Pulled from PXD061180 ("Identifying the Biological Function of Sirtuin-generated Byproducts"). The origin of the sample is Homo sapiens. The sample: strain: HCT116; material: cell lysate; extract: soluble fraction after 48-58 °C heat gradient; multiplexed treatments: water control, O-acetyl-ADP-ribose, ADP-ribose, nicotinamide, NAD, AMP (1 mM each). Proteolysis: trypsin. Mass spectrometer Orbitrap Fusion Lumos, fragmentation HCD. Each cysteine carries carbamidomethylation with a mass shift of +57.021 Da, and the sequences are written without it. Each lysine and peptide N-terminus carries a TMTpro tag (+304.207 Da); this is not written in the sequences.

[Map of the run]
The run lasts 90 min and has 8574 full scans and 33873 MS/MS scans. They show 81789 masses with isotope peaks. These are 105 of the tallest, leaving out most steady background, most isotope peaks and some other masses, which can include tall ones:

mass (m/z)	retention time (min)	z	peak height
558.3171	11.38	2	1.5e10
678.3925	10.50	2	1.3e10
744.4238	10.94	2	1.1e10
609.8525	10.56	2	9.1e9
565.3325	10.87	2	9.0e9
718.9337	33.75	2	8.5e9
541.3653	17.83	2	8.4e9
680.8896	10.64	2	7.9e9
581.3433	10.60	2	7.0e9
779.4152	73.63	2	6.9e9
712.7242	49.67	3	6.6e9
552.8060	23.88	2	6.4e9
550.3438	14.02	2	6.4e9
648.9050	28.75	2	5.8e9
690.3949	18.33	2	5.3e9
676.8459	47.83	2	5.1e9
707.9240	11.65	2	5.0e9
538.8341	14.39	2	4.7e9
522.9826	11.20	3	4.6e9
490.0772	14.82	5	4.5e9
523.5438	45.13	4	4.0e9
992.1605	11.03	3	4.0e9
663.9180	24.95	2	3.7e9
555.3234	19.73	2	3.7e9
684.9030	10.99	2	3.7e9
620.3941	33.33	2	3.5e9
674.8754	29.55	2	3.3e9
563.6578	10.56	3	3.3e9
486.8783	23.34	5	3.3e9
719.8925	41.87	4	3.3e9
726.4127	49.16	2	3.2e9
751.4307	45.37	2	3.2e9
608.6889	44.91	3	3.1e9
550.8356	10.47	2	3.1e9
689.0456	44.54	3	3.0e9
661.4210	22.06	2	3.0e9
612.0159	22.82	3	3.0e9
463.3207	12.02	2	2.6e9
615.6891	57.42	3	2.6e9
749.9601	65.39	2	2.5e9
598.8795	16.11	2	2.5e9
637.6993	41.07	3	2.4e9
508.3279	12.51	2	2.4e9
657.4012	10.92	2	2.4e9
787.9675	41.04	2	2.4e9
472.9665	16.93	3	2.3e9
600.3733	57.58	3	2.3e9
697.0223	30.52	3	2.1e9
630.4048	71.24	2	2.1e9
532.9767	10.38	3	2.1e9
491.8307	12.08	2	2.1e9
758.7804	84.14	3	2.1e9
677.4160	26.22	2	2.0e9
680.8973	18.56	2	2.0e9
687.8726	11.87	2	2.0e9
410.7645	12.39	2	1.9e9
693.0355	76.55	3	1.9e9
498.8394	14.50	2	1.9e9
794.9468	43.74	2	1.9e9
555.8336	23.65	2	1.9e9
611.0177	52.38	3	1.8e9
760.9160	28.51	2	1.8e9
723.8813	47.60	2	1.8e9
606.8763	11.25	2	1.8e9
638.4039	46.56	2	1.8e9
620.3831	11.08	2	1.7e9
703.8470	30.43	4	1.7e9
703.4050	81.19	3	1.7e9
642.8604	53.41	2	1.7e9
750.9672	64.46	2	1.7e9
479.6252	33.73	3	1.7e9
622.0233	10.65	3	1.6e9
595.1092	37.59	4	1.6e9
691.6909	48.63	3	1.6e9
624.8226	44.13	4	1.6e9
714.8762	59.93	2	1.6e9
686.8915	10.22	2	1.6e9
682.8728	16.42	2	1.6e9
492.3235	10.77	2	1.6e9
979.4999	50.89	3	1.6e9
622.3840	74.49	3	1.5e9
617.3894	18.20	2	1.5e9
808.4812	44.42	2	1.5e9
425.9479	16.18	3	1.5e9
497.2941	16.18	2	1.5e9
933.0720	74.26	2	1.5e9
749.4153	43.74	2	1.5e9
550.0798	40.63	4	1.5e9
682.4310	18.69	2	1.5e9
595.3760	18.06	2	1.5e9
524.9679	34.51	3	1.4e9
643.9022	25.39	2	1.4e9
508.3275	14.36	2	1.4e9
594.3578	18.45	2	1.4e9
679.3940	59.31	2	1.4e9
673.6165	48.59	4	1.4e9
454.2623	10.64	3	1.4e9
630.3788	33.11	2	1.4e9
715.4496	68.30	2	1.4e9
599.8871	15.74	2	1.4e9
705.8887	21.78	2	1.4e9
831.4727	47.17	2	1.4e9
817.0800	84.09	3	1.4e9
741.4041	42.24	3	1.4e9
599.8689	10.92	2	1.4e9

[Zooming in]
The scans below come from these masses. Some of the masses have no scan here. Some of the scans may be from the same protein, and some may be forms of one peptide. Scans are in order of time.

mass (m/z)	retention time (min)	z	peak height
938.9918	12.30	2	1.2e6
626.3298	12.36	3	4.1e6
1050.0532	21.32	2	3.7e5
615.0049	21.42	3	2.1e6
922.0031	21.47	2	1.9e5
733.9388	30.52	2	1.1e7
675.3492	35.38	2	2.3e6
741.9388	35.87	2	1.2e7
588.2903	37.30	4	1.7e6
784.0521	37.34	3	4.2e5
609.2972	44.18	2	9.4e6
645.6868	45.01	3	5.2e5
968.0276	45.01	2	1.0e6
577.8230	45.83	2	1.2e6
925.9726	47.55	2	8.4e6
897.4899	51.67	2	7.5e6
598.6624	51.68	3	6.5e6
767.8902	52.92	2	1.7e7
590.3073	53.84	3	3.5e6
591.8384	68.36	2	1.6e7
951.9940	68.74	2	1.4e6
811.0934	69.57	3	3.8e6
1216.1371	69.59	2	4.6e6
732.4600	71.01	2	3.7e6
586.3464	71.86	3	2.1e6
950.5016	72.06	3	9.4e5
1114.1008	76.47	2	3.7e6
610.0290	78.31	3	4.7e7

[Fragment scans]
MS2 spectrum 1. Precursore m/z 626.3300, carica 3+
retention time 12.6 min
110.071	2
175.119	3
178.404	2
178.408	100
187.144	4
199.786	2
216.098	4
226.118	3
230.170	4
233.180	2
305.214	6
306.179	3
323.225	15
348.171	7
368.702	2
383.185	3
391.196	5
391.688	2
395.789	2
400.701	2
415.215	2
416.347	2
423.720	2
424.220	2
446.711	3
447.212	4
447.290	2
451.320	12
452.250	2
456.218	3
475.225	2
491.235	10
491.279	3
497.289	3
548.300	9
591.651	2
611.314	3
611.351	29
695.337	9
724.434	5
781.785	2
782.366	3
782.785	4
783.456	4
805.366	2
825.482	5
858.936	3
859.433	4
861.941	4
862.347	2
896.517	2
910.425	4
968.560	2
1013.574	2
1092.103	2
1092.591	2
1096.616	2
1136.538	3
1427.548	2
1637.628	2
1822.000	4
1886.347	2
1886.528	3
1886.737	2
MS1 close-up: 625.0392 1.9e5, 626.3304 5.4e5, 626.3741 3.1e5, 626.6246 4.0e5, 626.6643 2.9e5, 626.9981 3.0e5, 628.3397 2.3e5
Assigned peaks:
305.214 whole tag
306.179 y2++
451.320 y1
491.279 b2
548.300 b3
611.351 y2
695.337 b4
724.434 y3
782.366 b5
825.482 y4
896.517 y5
910.425 b6
Proposed sequence: GEGM[+15.9949]SQAATICK
Est. probability: 99%
From: Fumarylacetoacetase (FAH, P16930)

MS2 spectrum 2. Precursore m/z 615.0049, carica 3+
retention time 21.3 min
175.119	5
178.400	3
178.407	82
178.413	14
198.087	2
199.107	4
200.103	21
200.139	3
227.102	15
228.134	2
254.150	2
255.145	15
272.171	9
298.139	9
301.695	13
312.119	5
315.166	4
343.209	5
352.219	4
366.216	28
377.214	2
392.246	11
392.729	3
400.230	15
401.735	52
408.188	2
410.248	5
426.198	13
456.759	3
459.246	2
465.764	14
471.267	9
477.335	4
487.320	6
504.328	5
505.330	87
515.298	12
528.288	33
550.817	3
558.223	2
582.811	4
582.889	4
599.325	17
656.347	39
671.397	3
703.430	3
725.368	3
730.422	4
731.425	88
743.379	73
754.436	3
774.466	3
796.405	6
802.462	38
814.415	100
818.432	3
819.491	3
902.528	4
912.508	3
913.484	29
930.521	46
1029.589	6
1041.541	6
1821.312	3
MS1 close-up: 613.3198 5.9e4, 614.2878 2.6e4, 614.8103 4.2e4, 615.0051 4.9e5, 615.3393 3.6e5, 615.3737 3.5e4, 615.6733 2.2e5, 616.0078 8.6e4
Assigned peaks:
175.119 y1
199.107 PE-CO internal
200.103 AQ internal
200.139 QV-CO internal
227.102 PE internal
228.134 QV internal
255.145 y2-NH3
272.171 y2
298.139 PEA internal
315.166 VASG internal
343.209 y3
392.246 b1
400.230 y4
426.198 PEAQ internal
471.267 y5
477.335 a2
487.320 b2-H2O
505.330 b2
528.288 y6
599.325 y7
656.347 y8
703.430 a4
725.368 y9-H2O
731.425 b4
743.379 y9
774.466 a5
796.405 y10-H2O
802.462 b5
814.415 y10
902.528 a6
912.508 b6-H2O
913.484 y11
930.521 b6
1029.589 b7
1041.541 y12
Proposed sequence: SLPEAQVASGAGAGAPR
Est. probability: 99%
From: EH domain-binding protein 1-like protein 1 (EHBP1L1, Q8N3D4)

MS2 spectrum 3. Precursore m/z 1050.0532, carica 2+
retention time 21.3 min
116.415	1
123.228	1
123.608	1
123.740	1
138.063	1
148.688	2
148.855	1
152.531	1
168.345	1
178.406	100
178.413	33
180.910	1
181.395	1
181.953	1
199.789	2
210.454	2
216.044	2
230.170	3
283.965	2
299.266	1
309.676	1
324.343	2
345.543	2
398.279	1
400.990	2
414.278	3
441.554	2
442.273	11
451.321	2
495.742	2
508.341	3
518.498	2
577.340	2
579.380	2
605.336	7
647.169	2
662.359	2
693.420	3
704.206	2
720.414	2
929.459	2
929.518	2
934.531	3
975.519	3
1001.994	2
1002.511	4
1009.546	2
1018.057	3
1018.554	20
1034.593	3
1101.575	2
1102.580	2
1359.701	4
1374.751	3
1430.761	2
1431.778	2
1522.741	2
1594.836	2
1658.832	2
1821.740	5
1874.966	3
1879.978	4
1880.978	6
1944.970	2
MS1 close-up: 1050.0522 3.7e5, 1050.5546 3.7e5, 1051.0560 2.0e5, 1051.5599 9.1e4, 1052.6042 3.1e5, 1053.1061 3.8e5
Assigned peaks:
414.278 a1
442.273 b1
451.321 y1
508.341 y2
577.340 a2
579.380 y3
605.336 b2
662.359 b3
693.420 y4
934.531 y7-CH4SO
1002.511 b6
1018.057 prec-CH4SO++
1101.575 b7
1430.761 y12-CH4SO
Proposed sequence: HYGPGWVSM[+15.9949]ANAGK
Est. probability: 90%
From: Peptidyl-prolyl cis-trans isomerase B (PPIB, P23284)

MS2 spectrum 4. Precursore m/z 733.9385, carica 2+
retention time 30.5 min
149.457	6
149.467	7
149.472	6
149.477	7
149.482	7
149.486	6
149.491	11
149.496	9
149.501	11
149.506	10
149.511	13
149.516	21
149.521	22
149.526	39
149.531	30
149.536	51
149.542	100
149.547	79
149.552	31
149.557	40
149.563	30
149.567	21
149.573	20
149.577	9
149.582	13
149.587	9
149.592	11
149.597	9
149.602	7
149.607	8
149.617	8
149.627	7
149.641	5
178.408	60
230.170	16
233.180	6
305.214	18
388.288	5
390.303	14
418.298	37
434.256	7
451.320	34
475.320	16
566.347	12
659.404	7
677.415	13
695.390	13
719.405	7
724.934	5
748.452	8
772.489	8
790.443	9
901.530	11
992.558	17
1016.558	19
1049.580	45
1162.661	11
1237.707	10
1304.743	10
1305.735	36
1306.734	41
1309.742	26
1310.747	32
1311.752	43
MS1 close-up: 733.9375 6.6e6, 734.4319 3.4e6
Assigned peaks:
305.214 whole tag
390.303 a1
418.298 b1
451.320 y1
475.320 b2
566.347 y2
659.404 b4
695.390 y3
724.934 prec-H2O++
772.489 b5
901.530 b6
992.558 y6
1016.558 b7
1049.580 y7
Proposed sequence: LGPSIEDK
Est. probability: 99%
From: EH domain-binding protein 1-like protein 1 (EHBP1L1, Q8N3D4)
Another precursor seems to contribute: EWVAPEK, 2+, precursor 733.93. Ions: y3 677.415, b3 719.405, y4 748.452, b4 790.443

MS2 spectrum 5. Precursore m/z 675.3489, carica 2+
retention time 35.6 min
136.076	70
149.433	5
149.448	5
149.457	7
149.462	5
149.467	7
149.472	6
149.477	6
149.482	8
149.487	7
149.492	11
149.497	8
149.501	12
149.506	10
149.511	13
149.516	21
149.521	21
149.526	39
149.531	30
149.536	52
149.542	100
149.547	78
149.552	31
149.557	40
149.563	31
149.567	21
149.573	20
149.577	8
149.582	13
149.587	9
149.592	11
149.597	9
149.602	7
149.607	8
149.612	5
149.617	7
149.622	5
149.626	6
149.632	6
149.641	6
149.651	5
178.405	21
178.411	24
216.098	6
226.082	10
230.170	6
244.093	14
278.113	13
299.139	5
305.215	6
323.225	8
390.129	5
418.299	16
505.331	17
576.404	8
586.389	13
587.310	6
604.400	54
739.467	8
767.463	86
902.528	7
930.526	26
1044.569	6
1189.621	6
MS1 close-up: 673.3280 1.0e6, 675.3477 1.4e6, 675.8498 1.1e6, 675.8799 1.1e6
Assigned peaks:
136.076 imm. Y
305.215 whole tag
418.299 b1
505.331 b2
576.404 a3
586.389 b3-H2O
604.400 b3
739.467 a4
767.463 b4
902.528 a5
930.526 b5
1044.569 b6
Proposed sequence: ISVYYNEAS
Est. probability: 98%
From: Tubulin beta-3 chain (TUBB3, Q13509)

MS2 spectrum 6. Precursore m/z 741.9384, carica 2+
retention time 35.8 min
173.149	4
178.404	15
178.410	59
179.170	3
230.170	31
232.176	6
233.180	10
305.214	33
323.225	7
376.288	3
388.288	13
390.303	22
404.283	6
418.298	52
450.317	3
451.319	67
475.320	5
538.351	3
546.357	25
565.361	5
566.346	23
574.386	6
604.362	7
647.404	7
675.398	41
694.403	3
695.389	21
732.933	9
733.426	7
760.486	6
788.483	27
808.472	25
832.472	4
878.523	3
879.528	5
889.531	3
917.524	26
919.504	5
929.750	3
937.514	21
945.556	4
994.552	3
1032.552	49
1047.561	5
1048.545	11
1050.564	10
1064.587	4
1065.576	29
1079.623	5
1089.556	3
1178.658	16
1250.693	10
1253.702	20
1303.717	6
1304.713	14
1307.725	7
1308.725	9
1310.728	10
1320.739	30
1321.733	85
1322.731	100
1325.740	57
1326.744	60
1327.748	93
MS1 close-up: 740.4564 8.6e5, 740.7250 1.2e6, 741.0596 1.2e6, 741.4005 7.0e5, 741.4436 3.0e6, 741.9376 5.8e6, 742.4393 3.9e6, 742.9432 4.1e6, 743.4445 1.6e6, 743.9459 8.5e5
Assigned peaks:
305.214 whole tag
390.303 a1
418.298 b1
451.319 y1
546.357 b2
566.346 y2
647.404 a3
675.398 b3
732.933 prec-H2O++
733.426 prec-NH3++
808.472 y4
889.531 a5
917.524 b5
919.504 y5-H2O
937.514 y5
1032.552 b6
1047.561 y6-H2O
1048.545 y6-NH3
1065.576 y6
Proposed sequence: LQEELDK
Est. probability: 75%

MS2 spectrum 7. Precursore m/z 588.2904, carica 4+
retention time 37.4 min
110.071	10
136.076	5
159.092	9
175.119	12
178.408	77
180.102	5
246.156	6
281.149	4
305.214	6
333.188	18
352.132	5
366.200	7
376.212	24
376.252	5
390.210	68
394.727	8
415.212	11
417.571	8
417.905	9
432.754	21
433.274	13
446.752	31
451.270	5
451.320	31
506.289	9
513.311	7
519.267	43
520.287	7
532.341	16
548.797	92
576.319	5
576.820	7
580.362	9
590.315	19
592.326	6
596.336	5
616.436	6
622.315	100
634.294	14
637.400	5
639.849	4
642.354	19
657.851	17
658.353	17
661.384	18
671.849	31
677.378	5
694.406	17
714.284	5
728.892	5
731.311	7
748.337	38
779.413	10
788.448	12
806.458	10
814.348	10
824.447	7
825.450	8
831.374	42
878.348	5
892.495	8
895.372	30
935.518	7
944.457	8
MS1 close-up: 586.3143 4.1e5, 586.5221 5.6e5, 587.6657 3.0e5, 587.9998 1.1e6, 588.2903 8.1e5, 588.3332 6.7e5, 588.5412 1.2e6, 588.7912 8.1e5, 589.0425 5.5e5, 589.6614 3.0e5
Assigned peaks:
110.071 imm. H
159.092 imm. W
175.119 y1
246.156 y2
305.214 whole tag
333.188 y3
352.132 FGM[+15.9949] internal
366.200 b7+++
376.252 b1
390.210 b4++
415.212 b8+++
446.752 b5++
513.311 b2
519.267 y4
520.287 b6++
548.797 b7++
622.315 b8++
634.294 y5
642.354 b3
671.849 b9++
731.311 y6-NH3
748.337 y6
779.413 b4
831.374 y7-CH4SO
878.348 y7-NH3
892.495 b5
895.372 y7
944.457 y8-CH4SO
Proposed sequence: AHEHIFGM[+15.9949]VLM[+15.9949]NDWSAR
Est. probability: 99%
From: Fumarylacetoacetase (FAH, P16930)

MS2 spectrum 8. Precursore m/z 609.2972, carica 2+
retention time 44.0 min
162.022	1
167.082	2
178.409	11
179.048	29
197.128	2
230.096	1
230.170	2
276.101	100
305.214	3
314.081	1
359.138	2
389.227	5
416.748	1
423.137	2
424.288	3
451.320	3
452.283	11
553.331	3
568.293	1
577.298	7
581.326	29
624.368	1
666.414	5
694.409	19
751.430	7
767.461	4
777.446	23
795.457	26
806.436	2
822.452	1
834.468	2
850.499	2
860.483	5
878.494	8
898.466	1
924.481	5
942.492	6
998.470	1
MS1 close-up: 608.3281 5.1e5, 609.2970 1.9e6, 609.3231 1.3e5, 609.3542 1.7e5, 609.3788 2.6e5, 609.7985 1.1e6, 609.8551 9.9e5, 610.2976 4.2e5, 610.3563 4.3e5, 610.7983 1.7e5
Assigned peaks:
179.048 y1
276.101 y2
305.214 whole tag
359.138 y3-CH4SO
423.137 y3
424.288 a1
452.283 b1
553.331 a2
577.298 prec-CH4SO++
581.326 b2
666.414 a3
694.409 b3
767.461 a4
777.446 b4-H2O
795.457 b4
878.494 b5-CH4SO
924.481 b5-H2O
942.492 b5
Proposed sequence: FELTM[+15.9949]PC
Est. probability: 99%
From: Phenylalanine--tRNA ligase beta subunit (FARSB, Q9NSD9)

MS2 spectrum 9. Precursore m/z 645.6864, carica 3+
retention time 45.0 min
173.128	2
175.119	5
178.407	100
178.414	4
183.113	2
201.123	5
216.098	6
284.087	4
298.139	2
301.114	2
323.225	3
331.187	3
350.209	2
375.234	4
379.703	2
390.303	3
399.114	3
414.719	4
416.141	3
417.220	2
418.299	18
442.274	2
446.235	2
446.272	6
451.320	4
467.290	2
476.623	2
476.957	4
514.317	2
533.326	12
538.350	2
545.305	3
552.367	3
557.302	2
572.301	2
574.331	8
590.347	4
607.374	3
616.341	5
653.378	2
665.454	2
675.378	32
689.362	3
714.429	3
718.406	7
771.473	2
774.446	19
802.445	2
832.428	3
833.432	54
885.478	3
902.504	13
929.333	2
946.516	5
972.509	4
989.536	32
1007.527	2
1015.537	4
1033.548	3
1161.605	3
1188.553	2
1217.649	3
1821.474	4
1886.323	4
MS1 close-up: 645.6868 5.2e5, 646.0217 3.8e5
Assigned peaks:
173.128 IS-CO internal
175.119 y1
183.113 IS-H2O internal
201.123 IS internal
216.098 SQ internal
301.114 DGQ internal
375.234 y3
390.303 a1
416.141 DGQD internal
418.299 b1
446.272 y4
533.326 b2
557.302 y5-NH3
574.331 y5
590.347 b3
675.378 y6
718.406 b4
774.446 y7
833.432 b5
885.478 y8-NH3
902.504 y8
946.516 b6
972.509 y9-NH3
989.536 y9
1015.537 b7-H2O
1033.548 b7
1161.605 b8
1217.649 y11
Proposed sequence: IDGQDISQVTQASLR
Est. probability: 99%
From: ATP-binding cassette sub-family B member 6 (ABCB6, Q9NP58)

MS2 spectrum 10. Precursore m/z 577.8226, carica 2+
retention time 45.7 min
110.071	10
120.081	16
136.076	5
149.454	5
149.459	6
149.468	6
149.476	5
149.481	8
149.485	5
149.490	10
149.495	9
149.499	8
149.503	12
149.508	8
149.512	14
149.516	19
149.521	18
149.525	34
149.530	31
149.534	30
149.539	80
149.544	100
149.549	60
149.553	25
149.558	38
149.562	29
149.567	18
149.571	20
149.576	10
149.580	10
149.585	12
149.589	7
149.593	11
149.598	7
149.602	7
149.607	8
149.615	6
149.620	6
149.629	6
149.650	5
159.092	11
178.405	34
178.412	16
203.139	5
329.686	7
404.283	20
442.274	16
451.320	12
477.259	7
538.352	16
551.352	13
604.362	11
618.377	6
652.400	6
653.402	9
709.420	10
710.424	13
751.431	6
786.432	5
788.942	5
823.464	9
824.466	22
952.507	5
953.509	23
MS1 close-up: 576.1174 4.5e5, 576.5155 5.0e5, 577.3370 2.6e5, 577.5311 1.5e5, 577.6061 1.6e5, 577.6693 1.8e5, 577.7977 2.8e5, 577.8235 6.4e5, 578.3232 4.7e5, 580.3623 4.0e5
Assigned peaks:
120.081 imm. F
203.139 y2
404.283 b1
551.352 b2
652.400 b3
709.420 b4
823.464 b5
952.507 b6
Proposed sequence: VFTGNELA
Est. probability: 70%
From: Glucose 1,6-bisphosphate synthase (PGM2L1, Q6PCE3), if the peptide is right

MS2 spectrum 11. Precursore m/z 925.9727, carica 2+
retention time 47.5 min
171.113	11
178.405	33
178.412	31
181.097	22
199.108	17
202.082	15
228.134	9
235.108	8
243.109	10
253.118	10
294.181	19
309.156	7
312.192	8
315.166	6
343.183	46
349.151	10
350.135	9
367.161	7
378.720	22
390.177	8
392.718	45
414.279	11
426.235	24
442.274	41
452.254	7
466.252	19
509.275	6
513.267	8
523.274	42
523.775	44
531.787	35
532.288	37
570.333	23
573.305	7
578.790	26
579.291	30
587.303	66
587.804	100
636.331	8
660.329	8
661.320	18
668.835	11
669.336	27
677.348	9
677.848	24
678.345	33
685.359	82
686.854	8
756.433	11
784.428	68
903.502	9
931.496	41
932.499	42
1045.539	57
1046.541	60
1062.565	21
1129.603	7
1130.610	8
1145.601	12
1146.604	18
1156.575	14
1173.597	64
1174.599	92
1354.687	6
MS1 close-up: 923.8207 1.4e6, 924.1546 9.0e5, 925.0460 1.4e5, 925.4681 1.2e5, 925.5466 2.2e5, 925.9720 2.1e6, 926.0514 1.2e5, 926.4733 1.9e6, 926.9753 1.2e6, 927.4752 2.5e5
Assigned peaks:
171.113 PT-CO internal
181.097 PT-H2O internal
199.108 PT internal
202.082 NS internal
228.134 LN internal
235.108 y2-H2O
243.109 NQ internal
253.118 y2
294.181 PTL-H2O internal
312.192 PTL internal
315.166 LNS internal
349.151 y3-H2O
350.135 y3-NH3
367.161 y3
390.177 FNQ internal
414.279 a1
426.235 PTLN internal
442.274 b1
513.267 PTLNS internal
523.274 b6++
523.775 b6++ iso1
570.333 b2
578.790 b7-NH3++
579.291 b7-NH3++ iso1
587.303 b7++
660.329 y6-H2O
661.320 y6-NH3
677.348 b9-H2O++
678.345 y6
685.359 b3
756.433 a4
784.428 b4
903.502 a5
931.496 b5
932.499 b5 iso1
1045.539 b6
1046.541 b6 iso1
1145.601 a7
1156.575 b7-NH3
1173.597 b7
1174.599 b7 iso1
Proposed sequence: HQDVFNQPTLNSF
Est. probability: 99%
From: Fumarylacetoacetase (FAH, P16930)

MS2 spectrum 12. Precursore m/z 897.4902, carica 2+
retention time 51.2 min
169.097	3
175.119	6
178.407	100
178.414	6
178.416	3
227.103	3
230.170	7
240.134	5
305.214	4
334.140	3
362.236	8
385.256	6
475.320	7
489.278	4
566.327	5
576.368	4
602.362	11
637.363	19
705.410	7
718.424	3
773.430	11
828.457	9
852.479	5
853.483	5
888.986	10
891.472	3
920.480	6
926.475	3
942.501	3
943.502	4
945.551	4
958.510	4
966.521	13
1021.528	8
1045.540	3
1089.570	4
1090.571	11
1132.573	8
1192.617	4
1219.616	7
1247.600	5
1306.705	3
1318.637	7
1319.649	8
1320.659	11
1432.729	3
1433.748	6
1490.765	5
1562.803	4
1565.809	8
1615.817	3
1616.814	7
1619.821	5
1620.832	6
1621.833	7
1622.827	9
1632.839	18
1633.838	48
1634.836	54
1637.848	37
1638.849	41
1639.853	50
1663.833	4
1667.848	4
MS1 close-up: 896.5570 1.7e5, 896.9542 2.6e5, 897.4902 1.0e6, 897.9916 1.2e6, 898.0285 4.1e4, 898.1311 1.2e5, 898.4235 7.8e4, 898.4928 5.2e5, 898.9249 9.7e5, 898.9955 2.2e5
Assigned peaks:
175.119 y1
305.214 whole tag
362.236 b1
475.320 b2
489.278 y4
576.368 b3
602.362 y5
705.410 b4
828.457 y7
852.479 b5
853.483 b5 iso1
942.501 y8
943.502 y8 iso1
966.521 b6
1089.570 y9
1192.617 b8
1319.649 y11
1320.659 y11 iso1
1433.748 b10
Proposed sequence: GLTEFNPEIQVSR
Est. probability: 99%
From: RCC1-like G exchanging factor-like protein (RCC1L, Q96I51)

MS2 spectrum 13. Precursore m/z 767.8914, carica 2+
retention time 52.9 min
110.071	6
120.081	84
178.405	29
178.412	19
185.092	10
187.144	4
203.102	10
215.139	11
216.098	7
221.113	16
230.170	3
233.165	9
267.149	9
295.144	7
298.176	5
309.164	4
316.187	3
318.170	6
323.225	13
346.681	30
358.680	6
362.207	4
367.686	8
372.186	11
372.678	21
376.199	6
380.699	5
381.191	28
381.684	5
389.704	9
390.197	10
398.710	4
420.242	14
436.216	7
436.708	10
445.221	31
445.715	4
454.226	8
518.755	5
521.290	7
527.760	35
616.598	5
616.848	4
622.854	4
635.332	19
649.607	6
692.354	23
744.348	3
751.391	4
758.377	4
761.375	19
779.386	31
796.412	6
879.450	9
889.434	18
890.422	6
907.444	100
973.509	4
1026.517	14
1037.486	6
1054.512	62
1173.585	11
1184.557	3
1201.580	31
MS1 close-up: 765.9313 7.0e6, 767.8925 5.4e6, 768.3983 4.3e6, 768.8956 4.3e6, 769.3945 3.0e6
Assigned peaks:
120.081 imm. F
187.144 IT-CO internal
203.102 y2-H2O
215.139 IT internal
216.098 TN internal
221.113 y2
267.149 FF-CO internal
295.144 FF internal
316.187 y3-H2O
362.207 FIT internal
420.242 b1
521.290 b2
635.332 b3
692.354 b4
751.391 a5
761.375 b5-H2O
779.386 b5
879.450 a6
889.434 b6-H2O
890.422 b6-NH3
907.444 b6
1026.517 a7
1037.486 b7-NH3
1054.512 b7
1173.585 a8
1184.557 b8-NH3
1201.580 b8
Proposed sequence: DTNGSQFFITT
Est. probability: 99%
From: Peptidyl-prolyl cis-trans isomerase B (PPIB, P23284) (or a close relative)

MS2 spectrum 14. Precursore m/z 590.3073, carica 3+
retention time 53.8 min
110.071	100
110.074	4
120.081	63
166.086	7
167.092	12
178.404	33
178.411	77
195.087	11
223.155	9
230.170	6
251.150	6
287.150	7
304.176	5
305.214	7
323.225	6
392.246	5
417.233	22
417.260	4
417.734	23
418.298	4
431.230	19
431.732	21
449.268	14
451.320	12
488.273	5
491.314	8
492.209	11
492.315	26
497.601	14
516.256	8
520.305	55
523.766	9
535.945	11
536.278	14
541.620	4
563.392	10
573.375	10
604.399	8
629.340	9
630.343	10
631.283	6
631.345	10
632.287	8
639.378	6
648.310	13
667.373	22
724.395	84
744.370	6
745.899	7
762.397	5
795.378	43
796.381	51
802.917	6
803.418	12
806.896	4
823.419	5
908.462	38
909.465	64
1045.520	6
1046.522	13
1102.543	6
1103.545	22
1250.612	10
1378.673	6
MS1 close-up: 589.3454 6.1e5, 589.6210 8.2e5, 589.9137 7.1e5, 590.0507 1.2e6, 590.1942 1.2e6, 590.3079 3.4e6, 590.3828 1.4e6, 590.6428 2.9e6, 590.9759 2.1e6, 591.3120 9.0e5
Assigned peaks:
110.071 imm. H
120.081 imm. F
166.086 y1
167.092 GH-CO internal
195.087 GH internal
223.155 HL-CO internal
251.150 HL internal
304.176 FR internal
305.214 whole tag
392.246 b1
417.260 LFR internal
431.230 b6++
431.732 b6++ iso1
449.268 b2
492.209 y4
492.315 a3
516.256 FRPD internal
520.305 b3
631.283 y5-NH3
639.378 a4
648.310 y5
667.373 b4
724.395 b5
795.378 y6
908.462 y7
1045.520 y8
1102.543 y9
Proposed sequence: SGAFGHLFRPDNF
Est. probability: 99%
From: Tubulin beta-3 chain (TUBB3, Q13509)

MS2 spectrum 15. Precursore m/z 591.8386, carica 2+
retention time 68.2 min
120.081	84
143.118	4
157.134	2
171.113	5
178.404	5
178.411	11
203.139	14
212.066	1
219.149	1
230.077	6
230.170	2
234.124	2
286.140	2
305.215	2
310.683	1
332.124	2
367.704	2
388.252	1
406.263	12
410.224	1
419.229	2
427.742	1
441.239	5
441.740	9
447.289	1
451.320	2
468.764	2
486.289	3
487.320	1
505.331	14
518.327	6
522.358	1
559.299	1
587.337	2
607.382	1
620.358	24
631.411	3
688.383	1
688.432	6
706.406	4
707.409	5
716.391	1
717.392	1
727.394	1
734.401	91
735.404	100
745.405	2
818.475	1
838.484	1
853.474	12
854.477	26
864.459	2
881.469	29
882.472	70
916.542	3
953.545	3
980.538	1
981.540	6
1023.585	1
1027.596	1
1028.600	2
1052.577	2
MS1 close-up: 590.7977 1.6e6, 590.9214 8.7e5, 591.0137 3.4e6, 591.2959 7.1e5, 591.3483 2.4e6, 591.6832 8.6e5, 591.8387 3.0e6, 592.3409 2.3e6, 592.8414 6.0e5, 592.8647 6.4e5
Assigned peaks:
120.081 imm. F
143.118 VA-CO internal
171.113 VA internal
203.139 y2
230.077 DN internal
305.215 whole tag
406.263 b1
487.320 b2-H2O
505.331 b2
620.358 b3
706.406 a4
716.391 b4-H2O
734.401 b4
853.474 a5
881.469 b5
980.538 b6
Proposed sequence: TVDNFVAL
Est. probability: 99%
From: Peptidyl-prolyl cis-trans isomerase B (PPIB, P23284)

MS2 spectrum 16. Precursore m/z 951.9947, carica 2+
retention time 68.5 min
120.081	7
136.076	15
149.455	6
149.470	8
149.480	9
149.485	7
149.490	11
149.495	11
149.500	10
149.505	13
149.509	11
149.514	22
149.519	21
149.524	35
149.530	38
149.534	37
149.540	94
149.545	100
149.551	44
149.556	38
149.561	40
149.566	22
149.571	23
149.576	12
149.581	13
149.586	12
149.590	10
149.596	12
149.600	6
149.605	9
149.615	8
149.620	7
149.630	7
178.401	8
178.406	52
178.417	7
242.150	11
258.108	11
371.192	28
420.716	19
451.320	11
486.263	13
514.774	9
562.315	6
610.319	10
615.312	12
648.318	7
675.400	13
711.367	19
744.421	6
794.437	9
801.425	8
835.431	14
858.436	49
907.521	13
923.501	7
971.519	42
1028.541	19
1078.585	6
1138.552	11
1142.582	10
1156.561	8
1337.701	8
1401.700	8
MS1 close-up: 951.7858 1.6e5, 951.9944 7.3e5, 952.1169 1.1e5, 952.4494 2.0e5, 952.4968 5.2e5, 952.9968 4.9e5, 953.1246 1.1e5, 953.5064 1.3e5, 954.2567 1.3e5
Assigned peaks:
120.081 imm. F
371.192 y3-H2O
610.319 b3
711.367 b4
858.436 b5
971.519 b6
1028.541 b7
1142.582 b8
1401.700 b11
Proposed sequence: MSSTFIGNSTAIQEL
Est. probability: 99%
From: Tubulin beta-3 chain (TUBB3, Q13509)

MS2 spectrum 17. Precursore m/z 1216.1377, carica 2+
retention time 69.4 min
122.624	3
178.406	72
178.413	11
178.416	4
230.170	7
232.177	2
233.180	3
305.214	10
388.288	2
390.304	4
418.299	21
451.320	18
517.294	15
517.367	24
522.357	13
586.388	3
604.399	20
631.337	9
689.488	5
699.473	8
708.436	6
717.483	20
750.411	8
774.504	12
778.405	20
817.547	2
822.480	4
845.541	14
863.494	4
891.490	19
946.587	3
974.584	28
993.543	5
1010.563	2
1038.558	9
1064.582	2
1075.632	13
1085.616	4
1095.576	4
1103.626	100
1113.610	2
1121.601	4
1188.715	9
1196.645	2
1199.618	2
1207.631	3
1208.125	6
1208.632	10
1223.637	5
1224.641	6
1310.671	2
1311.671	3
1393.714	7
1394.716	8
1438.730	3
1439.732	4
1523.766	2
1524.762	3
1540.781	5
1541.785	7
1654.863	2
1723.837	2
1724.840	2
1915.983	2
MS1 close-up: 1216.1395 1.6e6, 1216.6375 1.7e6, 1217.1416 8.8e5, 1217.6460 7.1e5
Assigned peaks:
305.214 whole tag
451.320 y1
517.294 b2
522.357 y2
631.337 b3
708.436 y3
750.411 a4
778.405 b4
822.480 y4
863.494 a5
891.490 b5
993.543 y6
1010.563 a6
1038.558 b6
1064.582 y7
1095.576 b7
1121.601 y8
1207.631 prec-NH3++
1208.125 prec-NH3++ iso1
1208.632 y9
1223.637 b8
1224.641 b8 iso1
1310.671 b9
1393.714 y11
1394.716 y11 iso1
1438.730 b11
1439.732 b11 iso1
1523.766 y12-NH3
1524.762 y12-NH3 iso1
1540.781 y12
1541.785 y12 iso1
1723.837 b14
1724.840 b14 iso1
Proposed sequence: PDNFIFGQSGAGNNWAK
Est. probability: 99%
From: Tubulin beta-3 chain (TUBB3, Q13509)

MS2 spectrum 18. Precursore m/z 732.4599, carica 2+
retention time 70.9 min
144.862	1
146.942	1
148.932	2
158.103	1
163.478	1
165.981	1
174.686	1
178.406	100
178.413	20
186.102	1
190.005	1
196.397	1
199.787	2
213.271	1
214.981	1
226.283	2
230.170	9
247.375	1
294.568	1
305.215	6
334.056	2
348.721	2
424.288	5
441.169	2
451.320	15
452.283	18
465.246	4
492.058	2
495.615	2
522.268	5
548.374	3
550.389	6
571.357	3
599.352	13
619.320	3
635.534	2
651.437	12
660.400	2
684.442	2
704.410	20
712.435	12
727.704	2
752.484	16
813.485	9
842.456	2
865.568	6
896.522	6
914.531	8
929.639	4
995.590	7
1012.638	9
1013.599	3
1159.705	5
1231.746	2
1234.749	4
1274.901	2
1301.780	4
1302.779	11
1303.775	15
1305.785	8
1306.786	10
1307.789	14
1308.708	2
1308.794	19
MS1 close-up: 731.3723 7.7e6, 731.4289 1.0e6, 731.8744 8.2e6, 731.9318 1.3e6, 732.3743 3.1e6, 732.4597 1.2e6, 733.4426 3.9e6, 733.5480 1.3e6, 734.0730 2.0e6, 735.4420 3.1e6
Assigned peaks:
305.215 whole tag
424.288 a1
451.320 y1
452.283 b1
550.389 y2
571.357 a2
599.352 b2
651.437 y3
684.442 a3
712.435 b3
752.484 y4
813.485 b4
865.568 y5
896.522 b5-H2O
914.531 b5
995.590 b6-H2O
1012.638 y6
1013.599 b6
Proposed sequence: FFITTVK
Est. probability: 99%
From: Peptidyl-prolyl cis-trans isomerase B (PPIB, P23284)

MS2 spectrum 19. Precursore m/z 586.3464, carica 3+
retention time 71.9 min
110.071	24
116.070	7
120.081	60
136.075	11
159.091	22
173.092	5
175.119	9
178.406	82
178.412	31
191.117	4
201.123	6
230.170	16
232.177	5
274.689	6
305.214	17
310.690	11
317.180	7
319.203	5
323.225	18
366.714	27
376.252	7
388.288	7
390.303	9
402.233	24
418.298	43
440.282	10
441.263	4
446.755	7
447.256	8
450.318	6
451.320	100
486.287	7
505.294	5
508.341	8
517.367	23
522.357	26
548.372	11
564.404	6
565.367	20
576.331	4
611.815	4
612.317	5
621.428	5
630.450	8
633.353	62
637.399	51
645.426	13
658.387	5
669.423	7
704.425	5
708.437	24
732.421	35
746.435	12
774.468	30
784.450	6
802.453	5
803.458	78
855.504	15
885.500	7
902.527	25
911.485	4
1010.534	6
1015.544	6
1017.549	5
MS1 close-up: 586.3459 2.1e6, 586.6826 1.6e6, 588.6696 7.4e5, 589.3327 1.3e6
Assigned peaks:
120.081 imm. F
159.091 imm. W
305.214 whole tag
310.690 y2-NH3++
319.203 y2++
376.252 b1
451.320 y1
505.294 b2
576.331 b3
633.353 b4
637.399 y2
704.425 a5
708.437 y3
732.421 b5
803.458 b6
855.504 y4
902.527 b7
Proposed sequence: AEAGVAVFAWK
Est. probability: 99%
From: S-adenosylhomocysteine hydrolase-like protein 1 (AHCYL1, O43865)

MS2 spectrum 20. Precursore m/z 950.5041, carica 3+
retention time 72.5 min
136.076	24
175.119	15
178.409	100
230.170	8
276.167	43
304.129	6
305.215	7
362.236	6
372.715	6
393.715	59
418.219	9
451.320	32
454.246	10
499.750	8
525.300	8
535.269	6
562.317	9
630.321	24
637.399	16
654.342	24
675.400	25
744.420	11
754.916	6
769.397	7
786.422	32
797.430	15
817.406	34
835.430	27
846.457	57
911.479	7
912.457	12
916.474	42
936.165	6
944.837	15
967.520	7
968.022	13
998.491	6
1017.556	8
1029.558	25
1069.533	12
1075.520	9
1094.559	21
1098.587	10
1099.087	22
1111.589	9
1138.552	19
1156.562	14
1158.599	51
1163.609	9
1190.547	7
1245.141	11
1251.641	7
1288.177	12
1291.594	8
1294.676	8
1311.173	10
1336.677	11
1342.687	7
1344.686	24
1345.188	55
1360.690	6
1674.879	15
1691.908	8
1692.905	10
Assigned peaks:
136.076 imm. Y
175.119 y1
276.167 y2
305.215 whole tag
362.236 b1
393.715 y6++
525.300 b2
630.321 y5
654.342 b3
769.397 y6-NH3
786.422 y6
817.406 b4
846.457 y15++
916.474 b5
944.837 prec-NH3+++
967.520 y17++
968.022 y17++ iso1
1029.558 b6
1094.559 y9-NH3
1098.587 y19++
1099.087 y19++ iso1
1111.589 y9
1158.599 b7
1294.676 y11-NH3
1342.687 b9
1674.879 y15-NH3
1691.908 y15
1692.905 y15 iso1
Proposed sequence: GYEYVLEPSPVSLPLDRPQETR
Est. probability: 99%
From: RCC1-like G exchanging factor-like protein (RCC1L, Q96I51)
Another precursor seems to contribute: EAGICYASIAM[+15.9949]ATDYDCWK, 3+, precursor 950.45. Ions: y1 451.320, b3 562.317, y2 637.399, b4 675.400, y3 797.430, b5 835.430, y4 912.457, b6 998.491, b7 1069.533, y5 1075.520, b8 1156.562, y6 1190.547, y7 1291.594

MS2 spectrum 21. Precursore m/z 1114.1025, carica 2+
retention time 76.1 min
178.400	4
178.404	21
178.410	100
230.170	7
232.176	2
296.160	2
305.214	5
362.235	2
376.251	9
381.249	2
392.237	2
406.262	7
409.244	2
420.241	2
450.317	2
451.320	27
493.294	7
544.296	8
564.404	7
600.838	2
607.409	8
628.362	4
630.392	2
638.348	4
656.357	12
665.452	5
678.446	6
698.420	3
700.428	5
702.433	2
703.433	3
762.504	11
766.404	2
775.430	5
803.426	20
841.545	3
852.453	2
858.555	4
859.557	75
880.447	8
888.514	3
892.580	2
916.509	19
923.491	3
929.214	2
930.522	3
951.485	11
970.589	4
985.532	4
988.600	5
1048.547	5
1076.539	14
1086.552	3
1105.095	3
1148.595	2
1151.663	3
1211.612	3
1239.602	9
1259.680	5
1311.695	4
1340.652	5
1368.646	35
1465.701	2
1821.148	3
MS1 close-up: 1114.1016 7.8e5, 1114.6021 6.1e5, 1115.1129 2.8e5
Assigned peaks:
296.160 PPT internal
305.214 whole tag
406.262 b1
409.244 PPTI internal
451.320 y1
493.294 b2
564.404 y2
628.362 a3
638.348 b3-H2O
656.357 b3
665.452 y3
762.504 y4
775.430 a4
803.426 b4
841.545 y5-H2O
859.557 y5
888.514 a5
916.509 b5
970.589 y6-H2O
988.600 y6
1048.547 a6
1076.539 b6
1105.095 prec-H2O++
1151.663 y7
1211.612 a7
1239.602 b7
1311.695 y8
1340.652 a8
1368.646 b8
1465.701 b9
Proposed sequence: TSYFLCYEPPTIK
Est. probability: 99%
From: Glucose 1,6-bisphosphate synthase (PGM2L1, Q6PCE3)

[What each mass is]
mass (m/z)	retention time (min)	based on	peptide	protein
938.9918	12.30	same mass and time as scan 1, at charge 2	GEGM[+15.9949]SQAATICK	FAH
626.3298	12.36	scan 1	GEGM[+15.9949]SQAATICK	FAH
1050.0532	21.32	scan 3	HYGPGWVSM[+15.9949]ANAGK	PPIB
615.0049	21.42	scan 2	SLPEAQVASGAGAGAPR	EHBP1L1
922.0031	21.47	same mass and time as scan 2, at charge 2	SLPEAQVASGAGAGAPR	EHBP1L1
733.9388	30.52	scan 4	LGPSIEDK	EHBP1L1
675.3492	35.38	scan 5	ISVYYNEAS	TUBB3
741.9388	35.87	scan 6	LQEELDK (uncertain)	-
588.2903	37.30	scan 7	AHEHIFGM[+15.9949]VLM[+15.9949]NDWSAR	FAH
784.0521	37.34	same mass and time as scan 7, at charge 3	AHEHIFGM[+15.9949]VLM[+15.9949]NDWSAR	FAH
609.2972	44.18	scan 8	FELTM[+15.9949]PC	FARSB
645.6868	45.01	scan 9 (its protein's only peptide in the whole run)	IDGQDISQVTQASLR	ABCB6 (rests on one peptide)
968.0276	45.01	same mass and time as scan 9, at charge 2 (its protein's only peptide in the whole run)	IDGQDISQVTQASLR	ABCB6 (rests on one peptide)
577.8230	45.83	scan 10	VFTGNELA (uncertain)	PGM2L1, if the peptide is right
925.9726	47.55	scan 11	HQDVFNQPTLNSF	FAH
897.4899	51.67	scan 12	GLTEFNPEIQVSR	RCC1L
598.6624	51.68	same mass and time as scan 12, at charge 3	GLTEFNPEIQVSR	RCC1L
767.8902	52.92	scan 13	DTNGSQFFITT	PPIB (or a close relative)
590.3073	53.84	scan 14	SGAFGHLFRPDNF	TUBB3
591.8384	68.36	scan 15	TVDNFVAL	PPIB
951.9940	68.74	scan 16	MSSTFIGNSTAIQEL	TUBB3
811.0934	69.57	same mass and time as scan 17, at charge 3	PDNFIFGQSGAGNNWAK	TUBB3
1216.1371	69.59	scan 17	PDNFIFGQSGAGNNWAK	TUBB3
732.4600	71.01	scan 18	FFITTVK	PPIB
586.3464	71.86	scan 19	AEAGVAVFAWK	AHCYL1
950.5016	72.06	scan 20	GYEYVLEPSPVSLPLDRPQETR	RCC1L
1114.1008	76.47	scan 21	TSYFLCYEPPTIK	PGM2L1
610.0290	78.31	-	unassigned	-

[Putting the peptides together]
- Scans 1, 7 and 11: 3 peptides of Fumarylacetoacetase (FAH, P16930). These scans cover residues 58-70, 221-237 and 305-316 of its 419 residues.
- Scans 2 and 4: 2 peptides of EH domain-binding protein 1-like protein 1 (EHBP1L1, Q8N3D4). These scans cover residues 358-365 and 998-1014 of its 1523 residues.
- Scans 3, 13, 15 and 18: 4 peptides of Peptidyl-prolyl cis-trans isomerase B (PPIB, P23284). These scans cover residues 72-79 and 132-158 of its 216 residues. 1 of the peptides could also come from a close relative.
- Scans 5, 14, 16 and 17: 4 peptides of Tubulin beta-3 chain (TUBB3, Q13509). These scans cover residues 47-55, 78-103 and 363-377 of its 450 residues.
- Scans 12 and 20: 2 peptides of RCC1-like G exchanging factor-like protein (RCC1L, Q96I51). These scans cover residues 154-175 and 386-398 of its 464 residues.